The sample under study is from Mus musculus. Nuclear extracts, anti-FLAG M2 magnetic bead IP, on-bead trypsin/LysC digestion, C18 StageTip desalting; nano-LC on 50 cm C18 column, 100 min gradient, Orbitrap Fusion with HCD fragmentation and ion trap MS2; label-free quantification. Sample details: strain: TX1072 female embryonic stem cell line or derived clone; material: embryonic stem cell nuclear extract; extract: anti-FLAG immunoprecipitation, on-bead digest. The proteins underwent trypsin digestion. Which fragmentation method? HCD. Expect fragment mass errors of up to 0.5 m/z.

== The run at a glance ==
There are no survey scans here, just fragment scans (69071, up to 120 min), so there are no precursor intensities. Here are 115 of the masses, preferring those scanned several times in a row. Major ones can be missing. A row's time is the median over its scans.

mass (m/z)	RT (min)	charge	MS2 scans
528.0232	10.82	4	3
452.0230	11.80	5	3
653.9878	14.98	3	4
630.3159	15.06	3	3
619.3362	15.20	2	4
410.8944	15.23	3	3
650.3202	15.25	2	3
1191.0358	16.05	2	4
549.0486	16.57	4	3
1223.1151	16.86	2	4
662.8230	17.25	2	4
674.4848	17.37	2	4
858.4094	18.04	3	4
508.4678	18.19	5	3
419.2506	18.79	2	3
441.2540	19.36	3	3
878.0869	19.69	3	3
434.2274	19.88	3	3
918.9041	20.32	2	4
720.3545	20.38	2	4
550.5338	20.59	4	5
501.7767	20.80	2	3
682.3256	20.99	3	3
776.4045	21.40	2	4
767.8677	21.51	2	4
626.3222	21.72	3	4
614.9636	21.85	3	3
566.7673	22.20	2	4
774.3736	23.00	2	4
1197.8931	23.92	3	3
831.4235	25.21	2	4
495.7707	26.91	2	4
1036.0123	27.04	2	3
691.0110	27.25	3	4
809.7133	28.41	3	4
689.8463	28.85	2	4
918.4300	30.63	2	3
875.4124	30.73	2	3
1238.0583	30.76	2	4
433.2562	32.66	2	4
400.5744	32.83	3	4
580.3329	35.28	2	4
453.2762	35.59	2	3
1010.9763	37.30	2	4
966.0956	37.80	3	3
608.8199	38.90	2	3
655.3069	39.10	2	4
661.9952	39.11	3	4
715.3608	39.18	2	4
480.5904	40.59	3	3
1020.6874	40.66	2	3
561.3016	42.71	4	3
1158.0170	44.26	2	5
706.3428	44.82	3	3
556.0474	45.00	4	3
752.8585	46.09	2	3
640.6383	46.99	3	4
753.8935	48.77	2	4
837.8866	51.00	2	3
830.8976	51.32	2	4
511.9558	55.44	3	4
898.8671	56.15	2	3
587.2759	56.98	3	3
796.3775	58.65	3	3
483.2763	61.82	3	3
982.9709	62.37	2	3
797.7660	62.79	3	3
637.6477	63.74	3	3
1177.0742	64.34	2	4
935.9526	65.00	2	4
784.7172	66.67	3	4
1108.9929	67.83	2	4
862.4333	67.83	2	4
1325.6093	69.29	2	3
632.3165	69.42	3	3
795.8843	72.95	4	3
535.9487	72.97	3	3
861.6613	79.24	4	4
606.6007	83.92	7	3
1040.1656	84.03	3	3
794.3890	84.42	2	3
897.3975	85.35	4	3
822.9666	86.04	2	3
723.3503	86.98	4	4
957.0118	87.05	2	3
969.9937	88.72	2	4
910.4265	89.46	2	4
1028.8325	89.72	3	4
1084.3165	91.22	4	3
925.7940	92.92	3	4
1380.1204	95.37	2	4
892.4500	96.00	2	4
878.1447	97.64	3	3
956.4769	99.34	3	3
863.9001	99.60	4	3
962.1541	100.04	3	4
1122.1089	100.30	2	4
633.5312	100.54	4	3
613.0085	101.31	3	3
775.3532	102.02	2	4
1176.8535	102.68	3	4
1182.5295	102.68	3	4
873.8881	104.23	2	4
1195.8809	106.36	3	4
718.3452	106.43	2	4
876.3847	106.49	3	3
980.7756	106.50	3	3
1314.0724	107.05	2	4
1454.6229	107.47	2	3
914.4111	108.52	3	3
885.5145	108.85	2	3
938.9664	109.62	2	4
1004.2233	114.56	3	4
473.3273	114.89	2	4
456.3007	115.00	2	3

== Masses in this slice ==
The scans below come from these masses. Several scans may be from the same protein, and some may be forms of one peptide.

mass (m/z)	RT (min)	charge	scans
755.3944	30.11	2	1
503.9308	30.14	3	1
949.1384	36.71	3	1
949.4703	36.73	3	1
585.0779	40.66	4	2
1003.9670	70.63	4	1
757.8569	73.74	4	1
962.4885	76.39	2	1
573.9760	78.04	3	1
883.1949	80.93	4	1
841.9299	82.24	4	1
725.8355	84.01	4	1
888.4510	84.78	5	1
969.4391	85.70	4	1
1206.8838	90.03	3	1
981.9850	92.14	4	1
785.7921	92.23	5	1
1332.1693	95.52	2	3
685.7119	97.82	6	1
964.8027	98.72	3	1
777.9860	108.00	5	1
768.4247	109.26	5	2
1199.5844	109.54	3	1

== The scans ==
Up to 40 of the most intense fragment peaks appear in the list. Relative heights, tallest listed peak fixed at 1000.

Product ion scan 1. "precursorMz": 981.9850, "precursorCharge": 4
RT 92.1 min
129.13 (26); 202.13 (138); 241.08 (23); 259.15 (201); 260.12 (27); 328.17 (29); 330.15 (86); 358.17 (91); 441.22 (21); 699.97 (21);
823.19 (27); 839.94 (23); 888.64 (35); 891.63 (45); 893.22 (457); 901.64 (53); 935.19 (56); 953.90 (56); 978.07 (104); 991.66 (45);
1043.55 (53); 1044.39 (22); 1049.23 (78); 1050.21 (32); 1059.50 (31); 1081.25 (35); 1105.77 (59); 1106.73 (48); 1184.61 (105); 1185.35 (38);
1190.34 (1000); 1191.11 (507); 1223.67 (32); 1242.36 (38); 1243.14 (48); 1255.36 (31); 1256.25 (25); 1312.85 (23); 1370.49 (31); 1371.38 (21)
Peak annotations: 1059.50 = y9, 823.19 = y14++, 891.63 = y15++, 935.19 = y16++, 991.66 = y17++, 1049.23 = y18++, 1105.77 = y19++, 1255.36 = y22++, 1312.85 = y23++, 1370.49 = y24++, 1043.55 = y27+++, 1081.25 = y28+++, 1190.34 = y31+++, 202.13 = b2, 259.15 = b3, 358.17 = b4, 129.13 = y1-H2O, 241.08 = b3-H2O, 330.15 = a4
Top candidate: NSGVPDDIFKLDDLSVLDLSHNQLTECPRELENAK
Probability correct: 0.90
Also possible: none close
Protein: Protein flightless-1 homolog (Flii, Q9JJ28)

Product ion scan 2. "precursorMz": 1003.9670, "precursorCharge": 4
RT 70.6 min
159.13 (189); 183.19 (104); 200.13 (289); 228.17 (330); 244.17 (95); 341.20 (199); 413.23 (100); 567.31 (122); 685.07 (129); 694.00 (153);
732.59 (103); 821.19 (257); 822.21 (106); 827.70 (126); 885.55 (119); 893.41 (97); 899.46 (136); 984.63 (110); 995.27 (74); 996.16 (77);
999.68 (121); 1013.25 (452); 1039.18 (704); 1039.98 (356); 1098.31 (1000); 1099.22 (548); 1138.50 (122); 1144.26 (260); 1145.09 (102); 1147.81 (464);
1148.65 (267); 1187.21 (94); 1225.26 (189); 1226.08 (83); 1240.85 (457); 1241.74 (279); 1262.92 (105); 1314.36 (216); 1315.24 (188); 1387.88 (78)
Peak annotations: 413.23 = y3, 821.19 = y13++, 984.63 = y16++, 1013.25 = y17++, 1098.31 = y19++, 732.59 = y19+++, 1147.81 = y20++, 1240.85 = y21++, 827.70 = y21+++, 1314.36 = y22++, 1387.88 = y23++, 1039.18 = y26+++, 1144.26 = y29+++, 1225.26 = y31+++, 1262.92 = y32+++, 228.17 = b2, 341.20 = b3, 899.46 = b8, 694.00 = b12++, 995.27 = b17++, 567.31 = b5-NH3, 200.13 = a2, 1187.21 = b21++ or y30+++, 999.68 = precursor-H2O++++, 159.13 = Imm-W
Top candidate: QVINEGEEPENFFWVGIGAQKPYDDDAEYMKHTR
Probability correct: 0.90
Also possible: none close
Protein: Protein flightless-1 homolog (Flii, Q9JJ28)

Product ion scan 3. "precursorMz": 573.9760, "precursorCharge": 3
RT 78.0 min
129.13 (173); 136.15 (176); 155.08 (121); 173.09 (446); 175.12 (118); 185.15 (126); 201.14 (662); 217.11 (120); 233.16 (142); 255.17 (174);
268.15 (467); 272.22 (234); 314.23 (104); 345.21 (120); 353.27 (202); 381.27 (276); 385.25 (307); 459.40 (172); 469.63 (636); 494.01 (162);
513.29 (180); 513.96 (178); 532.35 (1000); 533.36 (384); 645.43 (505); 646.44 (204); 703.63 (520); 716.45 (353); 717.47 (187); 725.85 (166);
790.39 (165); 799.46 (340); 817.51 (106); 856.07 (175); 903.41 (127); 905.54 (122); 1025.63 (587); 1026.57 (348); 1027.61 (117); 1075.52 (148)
Peak annotations: 175.12 = y1, 272.22 = y2, 385.25 = y3, 532.35 = y4, 645.43 = y5, 716.45 = y6, 817.51 = y7, 459.40 = y12+++, 217.11 = b2, 345.21 = b3, 173.09 = b3++, 790.39 = b7, 903.41 = b8, 1075.52 = b10, 255.17 = y2-NH3, 533.36 = y4 13C, 646.44 = y5 13C, 717.47 = y6 13C
Top candidate: TDQMKADLTALFLPR
Probability correct: 0.99
Also possible: none close
Protein: Protein flightless-1 homolog (Flii, Q9JJ28)

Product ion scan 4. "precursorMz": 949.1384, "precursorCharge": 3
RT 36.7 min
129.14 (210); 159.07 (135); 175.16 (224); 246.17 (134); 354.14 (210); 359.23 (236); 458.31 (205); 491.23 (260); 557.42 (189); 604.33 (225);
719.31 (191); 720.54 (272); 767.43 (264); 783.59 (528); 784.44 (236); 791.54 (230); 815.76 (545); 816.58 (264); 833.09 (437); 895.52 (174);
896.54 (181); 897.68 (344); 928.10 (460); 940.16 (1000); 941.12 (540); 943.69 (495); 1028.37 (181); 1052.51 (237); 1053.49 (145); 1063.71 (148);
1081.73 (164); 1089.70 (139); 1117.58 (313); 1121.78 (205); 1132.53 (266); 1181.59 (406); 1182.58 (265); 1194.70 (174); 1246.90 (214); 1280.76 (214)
Peak annotations: 175.16 = y1, 246.17 = y2, 359.23 = y3, 458.31 = y4, 557.42 = y5, 720.54 = y6, 791.54 = y7, 1052.51 = y9, 1181.59 = y10, 1280.76 = y11, 1121.78 = y20++, 1246.90 = y22++, 354.14 = b3, 491.23 = b4, 604.33 = b5, 767.43 = b6, 895.52 = b7, 719.31 = b13++, 783.59 = b14++, 833.09 = b15++, 897.68 = b16++, 1028.37 = b18++, 1063.71 = b19++, 1194.70 = b21++, 1053.49 = y9 13C, 1182.58 = y10 13C
Top candidate: SEHHLYKPQASSAEVEM(ox)NAYVVLAR
Probability correct: 0.99
Also possible: none close
Protein: Murinoglobulin-1 (Mug1, P28665)

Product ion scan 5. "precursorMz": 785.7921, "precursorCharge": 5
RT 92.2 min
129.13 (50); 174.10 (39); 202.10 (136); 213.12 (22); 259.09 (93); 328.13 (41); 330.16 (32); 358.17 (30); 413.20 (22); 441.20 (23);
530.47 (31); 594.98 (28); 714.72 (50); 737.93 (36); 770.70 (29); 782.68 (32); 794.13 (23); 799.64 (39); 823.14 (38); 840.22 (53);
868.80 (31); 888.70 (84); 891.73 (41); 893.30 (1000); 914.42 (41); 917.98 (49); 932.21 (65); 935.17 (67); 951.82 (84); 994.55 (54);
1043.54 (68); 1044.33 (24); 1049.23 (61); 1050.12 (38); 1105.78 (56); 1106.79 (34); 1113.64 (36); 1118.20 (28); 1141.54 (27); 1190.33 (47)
The same neutral mass as scan 1, in a different charge state and at about the same time. Shared peaks include scan 1's b2, b3, b4, y14++, y16++, y18++ and y19++.
Peak annotations: 530.47 = y9++, 594.98 = y10++, 823.14 = y14++, 935.17 = y16++, 1049.23 = y18++, 1105.78 = y19++, 951.82 = y25+++, 202.10 = b2, 259.09 = b3, 358.17 = b4, 129.13 = y1-H2O, 174.10 = a2, 330.16 = a4
Top candidate: NSGVPDDIFKLDDLSVLDLSHNQLTECPRELENAK
Probability correct: 0.90
Also possible: none close
Protein: Protein flightless-1 homolog (Flii, Q9JJ28)

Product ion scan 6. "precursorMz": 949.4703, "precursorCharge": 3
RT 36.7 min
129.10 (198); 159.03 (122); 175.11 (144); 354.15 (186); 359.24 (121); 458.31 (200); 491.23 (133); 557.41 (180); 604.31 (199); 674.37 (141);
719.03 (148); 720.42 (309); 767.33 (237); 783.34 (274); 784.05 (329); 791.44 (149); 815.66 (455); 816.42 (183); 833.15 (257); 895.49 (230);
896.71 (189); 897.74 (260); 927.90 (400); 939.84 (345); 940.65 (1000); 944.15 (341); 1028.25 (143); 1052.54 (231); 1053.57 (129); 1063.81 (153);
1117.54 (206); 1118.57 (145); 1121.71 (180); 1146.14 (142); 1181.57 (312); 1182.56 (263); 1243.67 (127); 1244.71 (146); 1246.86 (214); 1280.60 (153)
Peak annotations: 175.11 = y1, 359.24 = y3, 458.31 = y4, 557.41 = y5, 720.42 = y6, 791.44 = y7, 1052.54 = y9, 1181.57 = y10, 1280.60 = y11, 927.90 = y17++, 1121.71 = y20++, 1246.86 = y22++, 354.15 = b3, 491.23 = b4, 604.31 = b5, 767.33 = b6, 895.49 = b7, 719.03 = b13++, 783.34 = b14++, 833.15 = b15++, 897.74 = b16++, 1028.25 = b18++, 1063.81 = b19++, 674.37 = b12-H2O++, 1053.57 = y9 13C, 1182.56 = y10 13C
Top candidate: SEHHLYKPQASSAEVEM(ox)NAYVVLAR isolated at M+1
Probability correct: 0.98
Also possible: none close
Protein: Murinoglobulin-1 (Mug1, P28665)

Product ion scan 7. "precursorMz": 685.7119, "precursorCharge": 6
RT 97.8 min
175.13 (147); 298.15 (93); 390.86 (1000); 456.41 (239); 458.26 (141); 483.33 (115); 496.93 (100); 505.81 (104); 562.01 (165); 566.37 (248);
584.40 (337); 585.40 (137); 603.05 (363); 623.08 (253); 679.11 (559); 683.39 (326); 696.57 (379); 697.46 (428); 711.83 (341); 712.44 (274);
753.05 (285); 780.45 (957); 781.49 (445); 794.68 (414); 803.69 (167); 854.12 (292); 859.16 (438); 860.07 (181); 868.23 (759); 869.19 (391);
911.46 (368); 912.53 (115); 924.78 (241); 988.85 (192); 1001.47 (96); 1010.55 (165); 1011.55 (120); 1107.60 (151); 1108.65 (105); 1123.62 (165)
Peak annotations: 175.13 = y1, 458.26 = y4, 683.39 = y6, 780.45 = y7, 390.86 = y7++, 911.46 = y8, 456.41 = y8++, 1010.55 = y9, 505.81 = y9++, 1123.62 = y10, 679.11 = y18+++, 712.44 = y19+++, 483.33 = b4, 584.40 = b5, 697.46 = b6, 1107.60 = b10, 623.08 = b11++, 696.57 = b12++, 753.05 = b13++, 803.69 = b14++, 868.23 = b15++, 924.78 = b16++, 988.85 = b17++, 854.12 = b22+++, 566.37 = b5-H2O, 585.40 = b5 13C, 781.49 = y7 13C, 912.53 = y8 13C, 1011.55 = y9 13C, 1108.65 = b10 13C
Top candidate: NRLVTLPEAIHFLTEIQVLDVR(cit)ENPSLVMPPKPADR
Probability correct: 0.40
Also possible: NRLVTLPEAIHFLTEIQVLDVRENPSLVMPPKPADR isolated at M+1, probability 0.35; NRLVTLPEAIHFLTEIQVLDVREN(deam)PSLVMPPKPADR, probability 0.10; NRLVTLPEAIHFLTEIQ(deam)VLDVRENPSLVMPPKPADR, probability 0.05
Protein: Protein flightless-1 homolog (Flii, Q9JJ28)

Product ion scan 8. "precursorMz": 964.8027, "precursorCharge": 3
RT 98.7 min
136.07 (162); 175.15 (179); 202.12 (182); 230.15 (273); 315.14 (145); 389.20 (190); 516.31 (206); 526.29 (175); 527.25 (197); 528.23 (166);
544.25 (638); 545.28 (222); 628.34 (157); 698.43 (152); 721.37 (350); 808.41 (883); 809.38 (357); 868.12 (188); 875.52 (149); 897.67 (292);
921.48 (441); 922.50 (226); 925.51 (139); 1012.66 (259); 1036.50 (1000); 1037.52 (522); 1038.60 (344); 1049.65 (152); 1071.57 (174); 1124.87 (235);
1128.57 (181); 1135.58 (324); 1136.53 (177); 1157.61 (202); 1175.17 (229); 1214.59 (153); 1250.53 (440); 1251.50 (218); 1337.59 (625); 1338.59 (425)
Peak annotations: 175.15 = y1, 389.20 = y3, 721.37 = y6, 808.41 = y7, 921.48 = y8, 1036.50 = y9, 1135.58 = y10, 1250.53 = y11, 1337.59 = y12, 1175.17 = y22++, 230.15 = b2, 544.25 = b5, 1071.57 = b10, 1128.57 = b11, 526.29 = b5-H2O, 527.25 = b5-NH3, 925.51 = b9-NH3, 202.12 = a2, 516.31 = a5, 545.28 = b5 13C, 809.38 = y7 13C, 922.50 = y8 13C, 1037.52 = y9 13C, 1136.53 = y10 13C, 1251.50 = y11 13C, 1338.59 = y12 13C
Top candidate: TQSNLPTSLEGLSNLSDVDLSCNDLTR
Probability correct: 0.99
Also possible: none close
Protein: Protein flightless-1 homolog (Flii, Q9JJ28)

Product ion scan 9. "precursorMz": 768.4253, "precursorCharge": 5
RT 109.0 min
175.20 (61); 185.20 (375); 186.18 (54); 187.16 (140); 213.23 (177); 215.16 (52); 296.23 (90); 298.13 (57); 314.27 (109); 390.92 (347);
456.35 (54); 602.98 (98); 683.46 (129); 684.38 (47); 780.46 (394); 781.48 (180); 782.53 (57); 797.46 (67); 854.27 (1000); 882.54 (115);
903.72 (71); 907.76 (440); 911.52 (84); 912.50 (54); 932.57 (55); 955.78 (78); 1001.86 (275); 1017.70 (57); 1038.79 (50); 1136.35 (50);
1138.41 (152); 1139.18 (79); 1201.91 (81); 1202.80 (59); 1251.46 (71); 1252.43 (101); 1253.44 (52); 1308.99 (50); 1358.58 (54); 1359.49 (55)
Peak annotations: 175.20 = y1, 683.46 = y6, 780.46 = y7, 390.92 = y7++, 911.52 = y8, 456.35 = y8++, 854.27 = y15++, 1252.43 = y22++, 1359.49 = y24++, 955.78 = y25+++, 1138.41 = y30+++, 213.23 = b2, 314.27 = b3, 1358.58 = b24++, 296.23 = b3-H2O, 185.20 = a2, 684.38 = y6 13C, 781.48 = y7 13C, 912.50 = y8 13C
Top candidate: LVTLPEAIHFLTEIQVLDVRENPSLVMPPKPADR
Probability correct: 0.90
Also possible: none close
Protein: Protein flightless-1 homolog (Flii, Q9JJ28)

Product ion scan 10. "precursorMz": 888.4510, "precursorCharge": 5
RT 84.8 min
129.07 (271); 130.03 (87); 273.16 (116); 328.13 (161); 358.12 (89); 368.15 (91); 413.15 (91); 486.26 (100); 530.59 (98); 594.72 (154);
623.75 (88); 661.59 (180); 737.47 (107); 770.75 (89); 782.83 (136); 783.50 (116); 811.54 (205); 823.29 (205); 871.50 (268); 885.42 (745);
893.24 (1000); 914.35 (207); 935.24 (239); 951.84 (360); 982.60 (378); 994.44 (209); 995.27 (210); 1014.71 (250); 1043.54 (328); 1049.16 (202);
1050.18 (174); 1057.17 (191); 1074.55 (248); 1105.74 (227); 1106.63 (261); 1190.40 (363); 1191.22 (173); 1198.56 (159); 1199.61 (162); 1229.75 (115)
Compared with scan 5, the neutral mass is about 513.29 Da heavier. Shared peaks include that scan's y9++, y16++, y18++, y19++ and y25+++. Shifted by that mass: scan 5's b4 to 871.50 (b9 here).
Peak annotations: 530.59 = y9++, 935.24 = y16++, 1049.16 = y18++, 1105.74 = y19++, 770.75 = y20+++, 951.84 = y25+++, 994.44 = y26+++, 1043.54 = y27+++, 273.16 = b3, 871.50 = b9, 129.07 = y1-H2O, 368.15 = b4-H2O, 486.26 = a5, 358.12 = b7++ or a4, 1198.56 = b12 or y21++
Top candidate: ANSLKNSGVPDDIFKLDDLSVLDLSHNQLTECPRELENAK
Probability correct: 0.90
Also possible: none close
Protein: Protein flightless-1 homolog (Flii, Q9JJ28)

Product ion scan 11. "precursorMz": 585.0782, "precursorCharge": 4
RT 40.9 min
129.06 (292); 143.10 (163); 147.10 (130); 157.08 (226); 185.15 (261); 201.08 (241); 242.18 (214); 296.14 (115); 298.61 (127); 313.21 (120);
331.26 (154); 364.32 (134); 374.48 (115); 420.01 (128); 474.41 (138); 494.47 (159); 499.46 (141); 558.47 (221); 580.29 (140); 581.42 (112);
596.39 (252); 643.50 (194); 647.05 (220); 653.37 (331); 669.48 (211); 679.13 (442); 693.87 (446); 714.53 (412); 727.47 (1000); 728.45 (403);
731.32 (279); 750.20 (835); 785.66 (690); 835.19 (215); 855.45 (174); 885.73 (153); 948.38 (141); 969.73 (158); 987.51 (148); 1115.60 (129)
Peak annotations: 147.10 = y1, 374.48 = y3, 1115.60 = y11, 558.47 = y11++, 643.50 = y13++, 679.13 = y14++, 714.53 = y15++, 750.20 = y16++, 785.66 = y17++, 835.19 = y18++, 885.73 = y19++, 969.73 = y21++, 647.05 = y21+++, 185.15 = b2, 242.18 = b3, 313.21 = b4, 669.48 = b8, 731.32 = b25+++, 129.06 = y1-H2O, 157.08 = a2 or b4++
Top candidate: LAGASPATVAAAAAVGSGSKDPLARK
Probability correct: 0.99
Also possible: none close
Protein: Protein flightless-1 homolog (Flii, Q9JJ28)

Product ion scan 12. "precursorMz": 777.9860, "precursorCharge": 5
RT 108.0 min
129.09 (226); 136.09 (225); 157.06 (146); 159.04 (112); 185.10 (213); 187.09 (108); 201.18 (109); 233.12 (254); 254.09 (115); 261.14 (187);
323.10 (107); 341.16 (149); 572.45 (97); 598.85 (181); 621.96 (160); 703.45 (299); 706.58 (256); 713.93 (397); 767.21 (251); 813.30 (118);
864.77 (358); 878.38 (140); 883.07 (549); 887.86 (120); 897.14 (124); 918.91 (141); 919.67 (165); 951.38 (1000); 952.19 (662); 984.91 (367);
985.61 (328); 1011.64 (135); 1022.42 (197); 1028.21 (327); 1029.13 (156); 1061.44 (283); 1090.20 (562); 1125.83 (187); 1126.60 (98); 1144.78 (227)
Peak annotations: 572.45 = y10++, 621.96 = y11++, 703.45 = y12++, 1011.64 = y17++, 1125.83 = y19++, 864.77 = y22+++, 918.91 = y23+++, 951.38 = y24+++, 984.91 = y25+++, 1028.21 = y26+++, 1090.20 = y28+++, 185.10 = b2, 254.09 = b3-H2O, 341.16 = b4-H2O, 157.06 = a2 or y1-H2O, 136.09 = Imm-Y
Top candidate: SPSSPYSVETPYGFHLDLDFLKYVEEIERGPASR
Probability correct: 0.90
Also possible: none close
Protein: KN motif and ankyrin repeat domain-containing protein 3 (Kank3, Q9Z1P7)

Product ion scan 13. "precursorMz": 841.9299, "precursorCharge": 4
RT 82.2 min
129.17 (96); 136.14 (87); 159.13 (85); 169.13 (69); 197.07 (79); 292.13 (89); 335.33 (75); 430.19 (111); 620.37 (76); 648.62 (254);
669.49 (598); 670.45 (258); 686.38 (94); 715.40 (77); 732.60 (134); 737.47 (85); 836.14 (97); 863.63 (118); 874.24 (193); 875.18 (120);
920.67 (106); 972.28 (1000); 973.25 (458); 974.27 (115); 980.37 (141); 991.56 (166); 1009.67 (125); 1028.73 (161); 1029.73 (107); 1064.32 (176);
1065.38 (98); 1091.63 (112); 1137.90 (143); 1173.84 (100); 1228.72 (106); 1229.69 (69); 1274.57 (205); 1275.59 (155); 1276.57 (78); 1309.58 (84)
Peak annotations: 669.49 = y6, 335.33 = y6++, 1228.72 = y11, 874.24 = y16++, 972.28 = y18++, 648.62 = y18+++, 1028.73 = y19++, 686.38 = y19+++, 1064.32 = y20++, 1137.90 = y21++, 292.13 = b3, 1091.63 = b11, 1309.58 = b13, 129.17 = y1-H2O, 430.19 = b5-H2O, 670.45 = y6 13C, 1229.69 = y11 13C
Top candidate: GSM(ox)VGPFQEAAFALPVSGMDKPVFTDPPVKTK
Probability correct: 0.90
Also possible: none close
Protein: Peptidyl-prolyl cis-trans isomerase NIMA-interacting 4 (Pin4, Q9CWW6)

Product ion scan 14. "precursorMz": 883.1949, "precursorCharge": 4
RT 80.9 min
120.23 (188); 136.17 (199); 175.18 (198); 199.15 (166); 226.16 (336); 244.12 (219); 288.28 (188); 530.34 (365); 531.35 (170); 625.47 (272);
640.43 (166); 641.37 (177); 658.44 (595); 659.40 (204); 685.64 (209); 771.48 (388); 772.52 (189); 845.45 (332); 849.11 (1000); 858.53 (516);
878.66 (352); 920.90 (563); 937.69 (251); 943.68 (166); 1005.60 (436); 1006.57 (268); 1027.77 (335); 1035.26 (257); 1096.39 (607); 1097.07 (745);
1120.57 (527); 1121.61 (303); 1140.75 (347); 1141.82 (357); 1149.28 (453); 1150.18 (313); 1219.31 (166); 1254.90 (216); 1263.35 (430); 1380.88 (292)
Peak annotations: 175.18 = y1, 288.28 = y2, 530.34 = y4, 658.44 = y5, 771.48 = y6, 858.53 = y7, 1005.60 = y8, 1120.57 = y9, 849.11 = y13++, 1219.31 = y20++, 1035.26 = y26+++, 1096.39 = y28+++, 244.12 = b2, 1149.28 = b20++, 1263.35 = b22++, 641.37 = y5-NH3, 226.16 = b2-H2O, 640.43 = b6 or y5-H2O, 920.90 = y23+++ or b24+++, 878.66 = precursor-H2O++++, 120.23 = Imm-F, 136.17 = Imm-Y, 531.35 = y4 13C, 659.40 = y5 13C, 772.52 = y6 13C, 1006.57 = y8 13C, 1121.61 = y9 13C
Top candidate: ENPSLVMPPKPADRTAEWYNIDFSLQNQLR
Probability correct: 0.99
Also possible: none close
Protein: Protein flightless-1 homolog (Flii, Q9JJ28)

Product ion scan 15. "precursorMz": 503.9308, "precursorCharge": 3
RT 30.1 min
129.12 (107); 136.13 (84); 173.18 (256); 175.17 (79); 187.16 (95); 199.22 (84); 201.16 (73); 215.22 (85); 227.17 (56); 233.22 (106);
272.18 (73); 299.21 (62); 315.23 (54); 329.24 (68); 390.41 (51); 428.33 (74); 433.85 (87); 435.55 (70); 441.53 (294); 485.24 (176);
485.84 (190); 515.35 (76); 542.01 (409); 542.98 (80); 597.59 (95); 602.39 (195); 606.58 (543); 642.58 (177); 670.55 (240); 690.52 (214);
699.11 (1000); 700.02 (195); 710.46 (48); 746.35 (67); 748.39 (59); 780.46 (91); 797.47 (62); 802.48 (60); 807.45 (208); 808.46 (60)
Peak annotations: 175.17 = y1, 272.18 = y2, 433.85 = y7++, 485.24 = y8++, 606.58 = y10++, 670.55 = y11++, 699.11 = y12++, 299.21 = b3, 542.01 = y9++ or b10++
Top candidate: LGQELCGMLHRPR
Probability correct: 0.99
Also possible: none close
Protein: Protein flightless-1 homolog (Flii, Q9JJ28)

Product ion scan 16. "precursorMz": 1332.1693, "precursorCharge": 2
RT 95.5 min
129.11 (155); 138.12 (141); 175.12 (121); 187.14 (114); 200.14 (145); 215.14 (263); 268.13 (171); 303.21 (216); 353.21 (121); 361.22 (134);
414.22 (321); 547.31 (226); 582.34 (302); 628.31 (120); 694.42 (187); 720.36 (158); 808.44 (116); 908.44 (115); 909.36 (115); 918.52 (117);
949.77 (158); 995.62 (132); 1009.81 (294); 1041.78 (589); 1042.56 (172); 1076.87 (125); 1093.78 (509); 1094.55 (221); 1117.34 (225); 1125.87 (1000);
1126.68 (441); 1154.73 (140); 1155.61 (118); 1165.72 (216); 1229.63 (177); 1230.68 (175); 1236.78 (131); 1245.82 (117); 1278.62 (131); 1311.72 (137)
Peak annotations: 361.22 = y3, 547.31 = y4, 694.42 = y5, 908.44 = y7, 995.62 = y8, 1229.63 = y10, 949.77 = y16++, 1041.78 = y18++, 1125.87 = y20++, 215.14 = b2, 414.22 = b4, 582.34 = b6, 129.11 = y1-H2O, 268.13 = b3-H2O, 187.14 = a2
Top candidate: LTAQPAPSPEDLTLSM(ox)STIM(ox)WLTK
Probability correct: 0.90
Also possible: none close
Protein: Murinoglobulin-1 (Mug1, P28665)

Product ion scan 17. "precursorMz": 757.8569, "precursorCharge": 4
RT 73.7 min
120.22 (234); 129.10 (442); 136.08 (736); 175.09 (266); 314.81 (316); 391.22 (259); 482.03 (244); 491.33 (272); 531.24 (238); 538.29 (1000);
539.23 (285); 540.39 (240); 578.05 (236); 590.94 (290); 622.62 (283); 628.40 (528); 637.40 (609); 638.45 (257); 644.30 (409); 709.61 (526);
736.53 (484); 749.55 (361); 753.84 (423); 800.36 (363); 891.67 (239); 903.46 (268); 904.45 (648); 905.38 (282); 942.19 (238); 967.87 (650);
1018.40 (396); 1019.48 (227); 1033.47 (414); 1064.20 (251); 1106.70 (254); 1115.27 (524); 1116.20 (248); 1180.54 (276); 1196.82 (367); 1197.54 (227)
Peak annotations: 175.09 = y1, 391.22 = y3, 538.29 = y4, 637.40 = y5, 800.36 = y6, 903.46 = y7, 1018.40 = y8, 967.87 = y23+++, 736.53 = b12++, 491.33 = b12+++, 891.67 = b14++, 942.19 = b15++, 709.61 = b17+++, 1115.27 = b18++, 1196.82 = b19++, 628.40 = b5-H2O or b15+++, 120.22 = Imm-F, 136.08 = Imm-Y, 539.23 = y4 13C, 638.45 = y5 13C, 1019.48 = y8 13C
Top candidate: KFTRLPEEEFGHFYTQDCYVFLCR
Probability correct: 0.99
Also possible: none close
Protein: Protein flightless-1 homolog (Flii, Q9JJ28)

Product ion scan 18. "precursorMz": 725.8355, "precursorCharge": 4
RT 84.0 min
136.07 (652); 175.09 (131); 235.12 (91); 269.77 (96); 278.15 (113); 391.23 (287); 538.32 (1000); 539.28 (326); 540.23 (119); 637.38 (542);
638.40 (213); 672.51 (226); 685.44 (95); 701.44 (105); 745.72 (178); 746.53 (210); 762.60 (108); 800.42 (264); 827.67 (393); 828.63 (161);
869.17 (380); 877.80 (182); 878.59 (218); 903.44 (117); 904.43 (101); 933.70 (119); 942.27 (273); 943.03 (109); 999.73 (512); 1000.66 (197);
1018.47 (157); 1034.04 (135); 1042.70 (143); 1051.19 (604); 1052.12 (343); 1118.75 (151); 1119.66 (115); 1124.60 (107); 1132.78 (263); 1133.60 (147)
Compared with scan 17, the neutral mass is about 128.09 Da lighter. Recurring here: scan 17's y1, y3, y4, y5, y6, y7 and y8. Moved by the same mass, divided by the ion's charge: that scan's b12++ to 672.51 (b11++ here), b14++ to 827.67 (b13++ here), b15++ to 877.80 (b14++ here), b18++ to 1051.19 (b17++ here), b19++ to 1132.78 (b18++ here).
Peak annotations: 175.09 = y1, 278.15 = y2, 391.23 = y3, 538.32 = y4, 269.77 = y4++, 637.38 = y5, 800.42 = y6, 903.44 = y7, 1018.47 = y8, 672.51 = b11++, 745.72 = b12++, 827.67 = b13++, 877.80 = b14++, 942.27 = b15++, 999.73 = b16++, 1051.19 = b17++, 1132.78 = b18++, 136.07 = Imm-Y, 539.28 = y4 13C, 638.40 = y5 13C
Top candidate: FTRLPEEEFGHFYTQDCYVFLCR
Probability correct: 0.99
Also possible: none close
Protein: Protein flightless-1 homolog (Flii, Q9JJ28)

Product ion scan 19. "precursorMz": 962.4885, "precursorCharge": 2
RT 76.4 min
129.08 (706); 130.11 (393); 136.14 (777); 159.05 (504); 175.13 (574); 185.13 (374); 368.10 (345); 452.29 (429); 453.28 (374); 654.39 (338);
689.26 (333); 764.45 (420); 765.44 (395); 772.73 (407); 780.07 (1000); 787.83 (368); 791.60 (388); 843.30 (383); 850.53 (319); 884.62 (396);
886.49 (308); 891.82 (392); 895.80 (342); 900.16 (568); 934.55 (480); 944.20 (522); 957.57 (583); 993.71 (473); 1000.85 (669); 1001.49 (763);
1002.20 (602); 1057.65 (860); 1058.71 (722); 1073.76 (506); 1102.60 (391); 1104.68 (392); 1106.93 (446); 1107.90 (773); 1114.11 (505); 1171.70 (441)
Peak annotations: none made
Top candidate: unidentified

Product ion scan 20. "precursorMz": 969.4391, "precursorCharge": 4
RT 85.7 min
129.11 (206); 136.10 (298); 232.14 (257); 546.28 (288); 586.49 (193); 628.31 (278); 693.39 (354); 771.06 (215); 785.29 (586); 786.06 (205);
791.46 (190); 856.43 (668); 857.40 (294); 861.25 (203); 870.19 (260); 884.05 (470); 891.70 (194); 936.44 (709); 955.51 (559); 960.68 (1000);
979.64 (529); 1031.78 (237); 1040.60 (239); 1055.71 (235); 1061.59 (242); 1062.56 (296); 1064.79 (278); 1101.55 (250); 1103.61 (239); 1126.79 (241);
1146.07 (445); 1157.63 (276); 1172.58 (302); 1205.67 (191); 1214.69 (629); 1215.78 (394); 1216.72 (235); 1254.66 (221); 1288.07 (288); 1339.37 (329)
Peak annotations: 232.14 = y2, 546.28 = y4, 693.39 = y5, 856.43 = y6, 955.51 = y7, 1101.55 = b11, 1172.58 = b12, 979.64 = b19++, 1214.69 = b23++, 1288.07 = b24++, 936.44 = b26+++, 1205.67 = b23-H2O++, 586.49 = y9++ or b6, 136.10 = Imm-Y, 857.40 = y6 13C
Top candidate: ASAEAREGEEAAAEAEEKQPEEDFQCIVYFWQGR isolated at M+1
Probability correct: 0.90
Also possible: none close
Protein: Protein flightless-1 homolog (Flii, Q9JJ28)

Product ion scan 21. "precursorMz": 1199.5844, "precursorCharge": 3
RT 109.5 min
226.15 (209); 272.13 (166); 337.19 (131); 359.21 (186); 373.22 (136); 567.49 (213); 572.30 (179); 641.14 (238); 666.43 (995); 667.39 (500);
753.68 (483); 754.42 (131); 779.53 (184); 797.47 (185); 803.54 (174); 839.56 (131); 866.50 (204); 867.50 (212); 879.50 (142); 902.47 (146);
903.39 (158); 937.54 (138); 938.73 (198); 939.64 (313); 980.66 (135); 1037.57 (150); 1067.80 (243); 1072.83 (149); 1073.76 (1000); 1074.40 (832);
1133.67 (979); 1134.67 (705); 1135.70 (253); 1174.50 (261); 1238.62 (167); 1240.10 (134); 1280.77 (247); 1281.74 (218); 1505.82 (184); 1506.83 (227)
Peak annotations: 272.13 = y2, 359.21 = y3, 666.43 = y6, 779.53 = y7, 866.50 = y8, 1133.67 = y11, 567.49 = y11++, 1280.77 = y12, 641.14 = y12++, 1505.82 = y15, 753.68 = y15++, 903.39 = b9, 1174.50 = b12, 803.54 = b17++, 1238.62 = y27-H2O++, 937.54 = b21-H2O++, 1037.57 = b23-H2O++, 572.30 = a6, 667.39 = y6 13C, 1134.67 = y11 13C, 1281.74 = y12 13C
Top candidate: SPGAWTSSESLASDDGGASGALSPGAFPGLSLPPLSPR
Probability correct: 0.90
Also possible: none close
Protein: KN motif and ankyrin repeat domain-containing protein 3 (Kank3, Q9Z1P7)

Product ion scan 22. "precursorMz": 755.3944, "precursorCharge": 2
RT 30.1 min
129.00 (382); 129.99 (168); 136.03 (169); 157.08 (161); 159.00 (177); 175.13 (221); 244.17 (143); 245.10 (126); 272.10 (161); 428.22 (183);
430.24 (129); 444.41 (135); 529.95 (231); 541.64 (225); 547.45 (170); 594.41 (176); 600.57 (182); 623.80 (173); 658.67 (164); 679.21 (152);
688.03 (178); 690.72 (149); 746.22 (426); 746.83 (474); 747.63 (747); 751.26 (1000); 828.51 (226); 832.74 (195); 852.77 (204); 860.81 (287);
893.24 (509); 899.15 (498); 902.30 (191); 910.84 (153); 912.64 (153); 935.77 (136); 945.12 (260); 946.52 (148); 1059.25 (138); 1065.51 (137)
Peak annotations: 175.13 = y1, 272.10 = y2, 157.08 = y1-H2O, 547.45 = y4-H2O, 428.22 = b4 or y3, 1065.51 = b10-NH3 or y9-NH3, 746.83 = precursor-H2O++
Top candidate: LGQELCGMLHRPR
Probability correct: 0.99
Also possible: none close
Protein: Protein flightless-1 homolog (Flii, Q9JJ28)

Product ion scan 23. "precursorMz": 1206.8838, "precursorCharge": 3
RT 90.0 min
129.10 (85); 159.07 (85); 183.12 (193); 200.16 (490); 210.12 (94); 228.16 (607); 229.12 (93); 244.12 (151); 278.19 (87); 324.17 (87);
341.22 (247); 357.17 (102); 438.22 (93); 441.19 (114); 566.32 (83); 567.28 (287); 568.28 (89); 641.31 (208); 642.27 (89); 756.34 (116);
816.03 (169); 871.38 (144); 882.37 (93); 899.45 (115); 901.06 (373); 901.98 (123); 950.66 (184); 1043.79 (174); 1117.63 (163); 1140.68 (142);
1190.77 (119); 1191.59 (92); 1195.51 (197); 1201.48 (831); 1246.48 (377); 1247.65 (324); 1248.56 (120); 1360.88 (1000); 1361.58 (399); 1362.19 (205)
Relative to scan 2, this peptide measures about 394.21 Da lighter. Shared peaks include scan 2's b2, b3 and b8. Moved by the same mass, divided by the ion's charge: that scan's y17++ to 816.03 (y14++ here), y19++ to 901.06 (y16++ here), y20++ to 950.66 (y17++ here), y21++ to 1043.79 (y18++ here), y23++ to 1190.77 (y20++ here).
Peak annotations: 278.19 = y2, 441.19 = y3, 756.34 = y6, 871.38 = y7, 1246.48 = y10, 816.03 = y14++, 901.06 = y16++, 950.66 = y17++, 1043.79 = y18++, 1190.77 = y20++, 1360.88 = y23++, 228.16 = b2, 341.22 = b3, 899.45 = b8, 129.10 = y1-H2O, 210.12 = b2-H2O, 324.17 = b3-NH3, 438.22 = b4-NH3, 566.32 = b5-H2O, 567.28 = b5-NH3, 882.37 = b8-NH3, 200.16 = a2, 641.31 = y5 or b6, 159.07 = Imm-W, 568.28 = b5-NH3 13C
Top candidate: QVINEGEEPENFFWVGIGAQKPYDDDAEYMK
Probability correct: 0.99
Also possible: none close
Protein: Protein flightless-1 homolog (Flii, Q9JJ28)

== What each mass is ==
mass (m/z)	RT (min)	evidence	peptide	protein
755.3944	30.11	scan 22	LGQELCGMLHRPR	Flii
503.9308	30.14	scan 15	LGQELCGMLHRPR	Flii
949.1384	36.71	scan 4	SEHHLYKPQASSAEVEM(ox)NAYVVLAR	Mug1
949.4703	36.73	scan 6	SEHHLYKPQASSAEVEM(ox)NAYVVLAR isolated at M+1	Mug1
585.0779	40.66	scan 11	LAGASPATVAAAAAVGSGSKDPLARK	Flii
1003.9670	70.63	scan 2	QVINEGEEPENFFWVGIGAQKPYDDDAEYMKHTR	Flii
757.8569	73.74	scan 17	KFTRLPEEEFGHFYTQDCYVFLCR	Flii
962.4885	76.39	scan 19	no label	-
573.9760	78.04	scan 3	TDQMKADLTALFLPR	Flii
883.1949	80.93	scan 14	ENPSLVMPPKPADRTAEWYNIDFSLQNQLR	Flii
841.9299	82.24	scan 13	GSM(ox)VGPFQEAAFALPVSGMDKPVFTDPPVKTK	Pin4
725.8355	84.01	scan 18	FTRLPEEEFGHFYTQDCYVFLCR	Flii
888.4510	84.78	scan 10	ANSLKNSGVPDDIFKLDDLSVLDLSHNQLTECPRELENAK	Flii
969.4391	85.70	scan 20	ASAEAREGEEAAAEAEEKQPEEDFQCIVYFWQGR isolated at M+1	Flii
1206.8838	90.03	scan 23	QVINEGEEPENFFWVGIGAQKPYDDDAEYMK	Flii
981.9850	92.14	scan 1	NSGVPDDIFKLDDLSVLDLSHNQLTECPRELENAK	Flii
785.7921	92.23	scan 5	NSGVPDDIFKLDDLSVLDLSHNQLTECPRELENAK	Flii
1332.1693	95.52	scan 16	LTAQPAPSPEDLTLSM(ox)STIM(ox)WLTK	Mug1
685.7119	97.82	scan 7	NRLVTLPEAIHFLTEIQVLDVR(cit)ENPSLVMPPKPADR (modification uncertain)	Flii
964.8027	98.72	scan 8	TQSNLPTSLEGLSNLSDVDLSCNDLTR	Flii
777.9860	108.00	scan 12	SPSSPYSVETPYGFHLDLDFLKYVEEIERGPASR	Kank3
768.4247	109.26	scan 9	LVTLPEAIHFLTEIQVLDVRENPSLVMPPKPADR	Flii
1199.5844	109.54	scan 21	SPGAWTSSESLASDDGGASGALSPGAFPGLSLPPLSPR	Kank3

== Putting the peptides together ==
- Scans 1, 2, 3, 5, 7, 8, 9, 10, 11, 14, 15, 17, 18, 20, 22 and 23: 14 peptides of Protein flightless-1 homolog (Flii, Q9JJ28). These scans cover residues 88-127, 211-237, 350-427, 803-815, 870-884, 916-939, 959-992 and 1134-1167 of its 1271 residues.
- Scans 4, 6 and 16: 2 peptides of Murinoglobulin-1 (Mug1, P28665). These scans cover residues 1194-1242 of its 1476 residues.
- Scans 12 and 21: 2 peptides of KN motif and ankyrin repeat domain-containing protein 3 (Kank3, Q9Z1P7). These scans cover residues 28-61 and 84-121 of its 791 residues.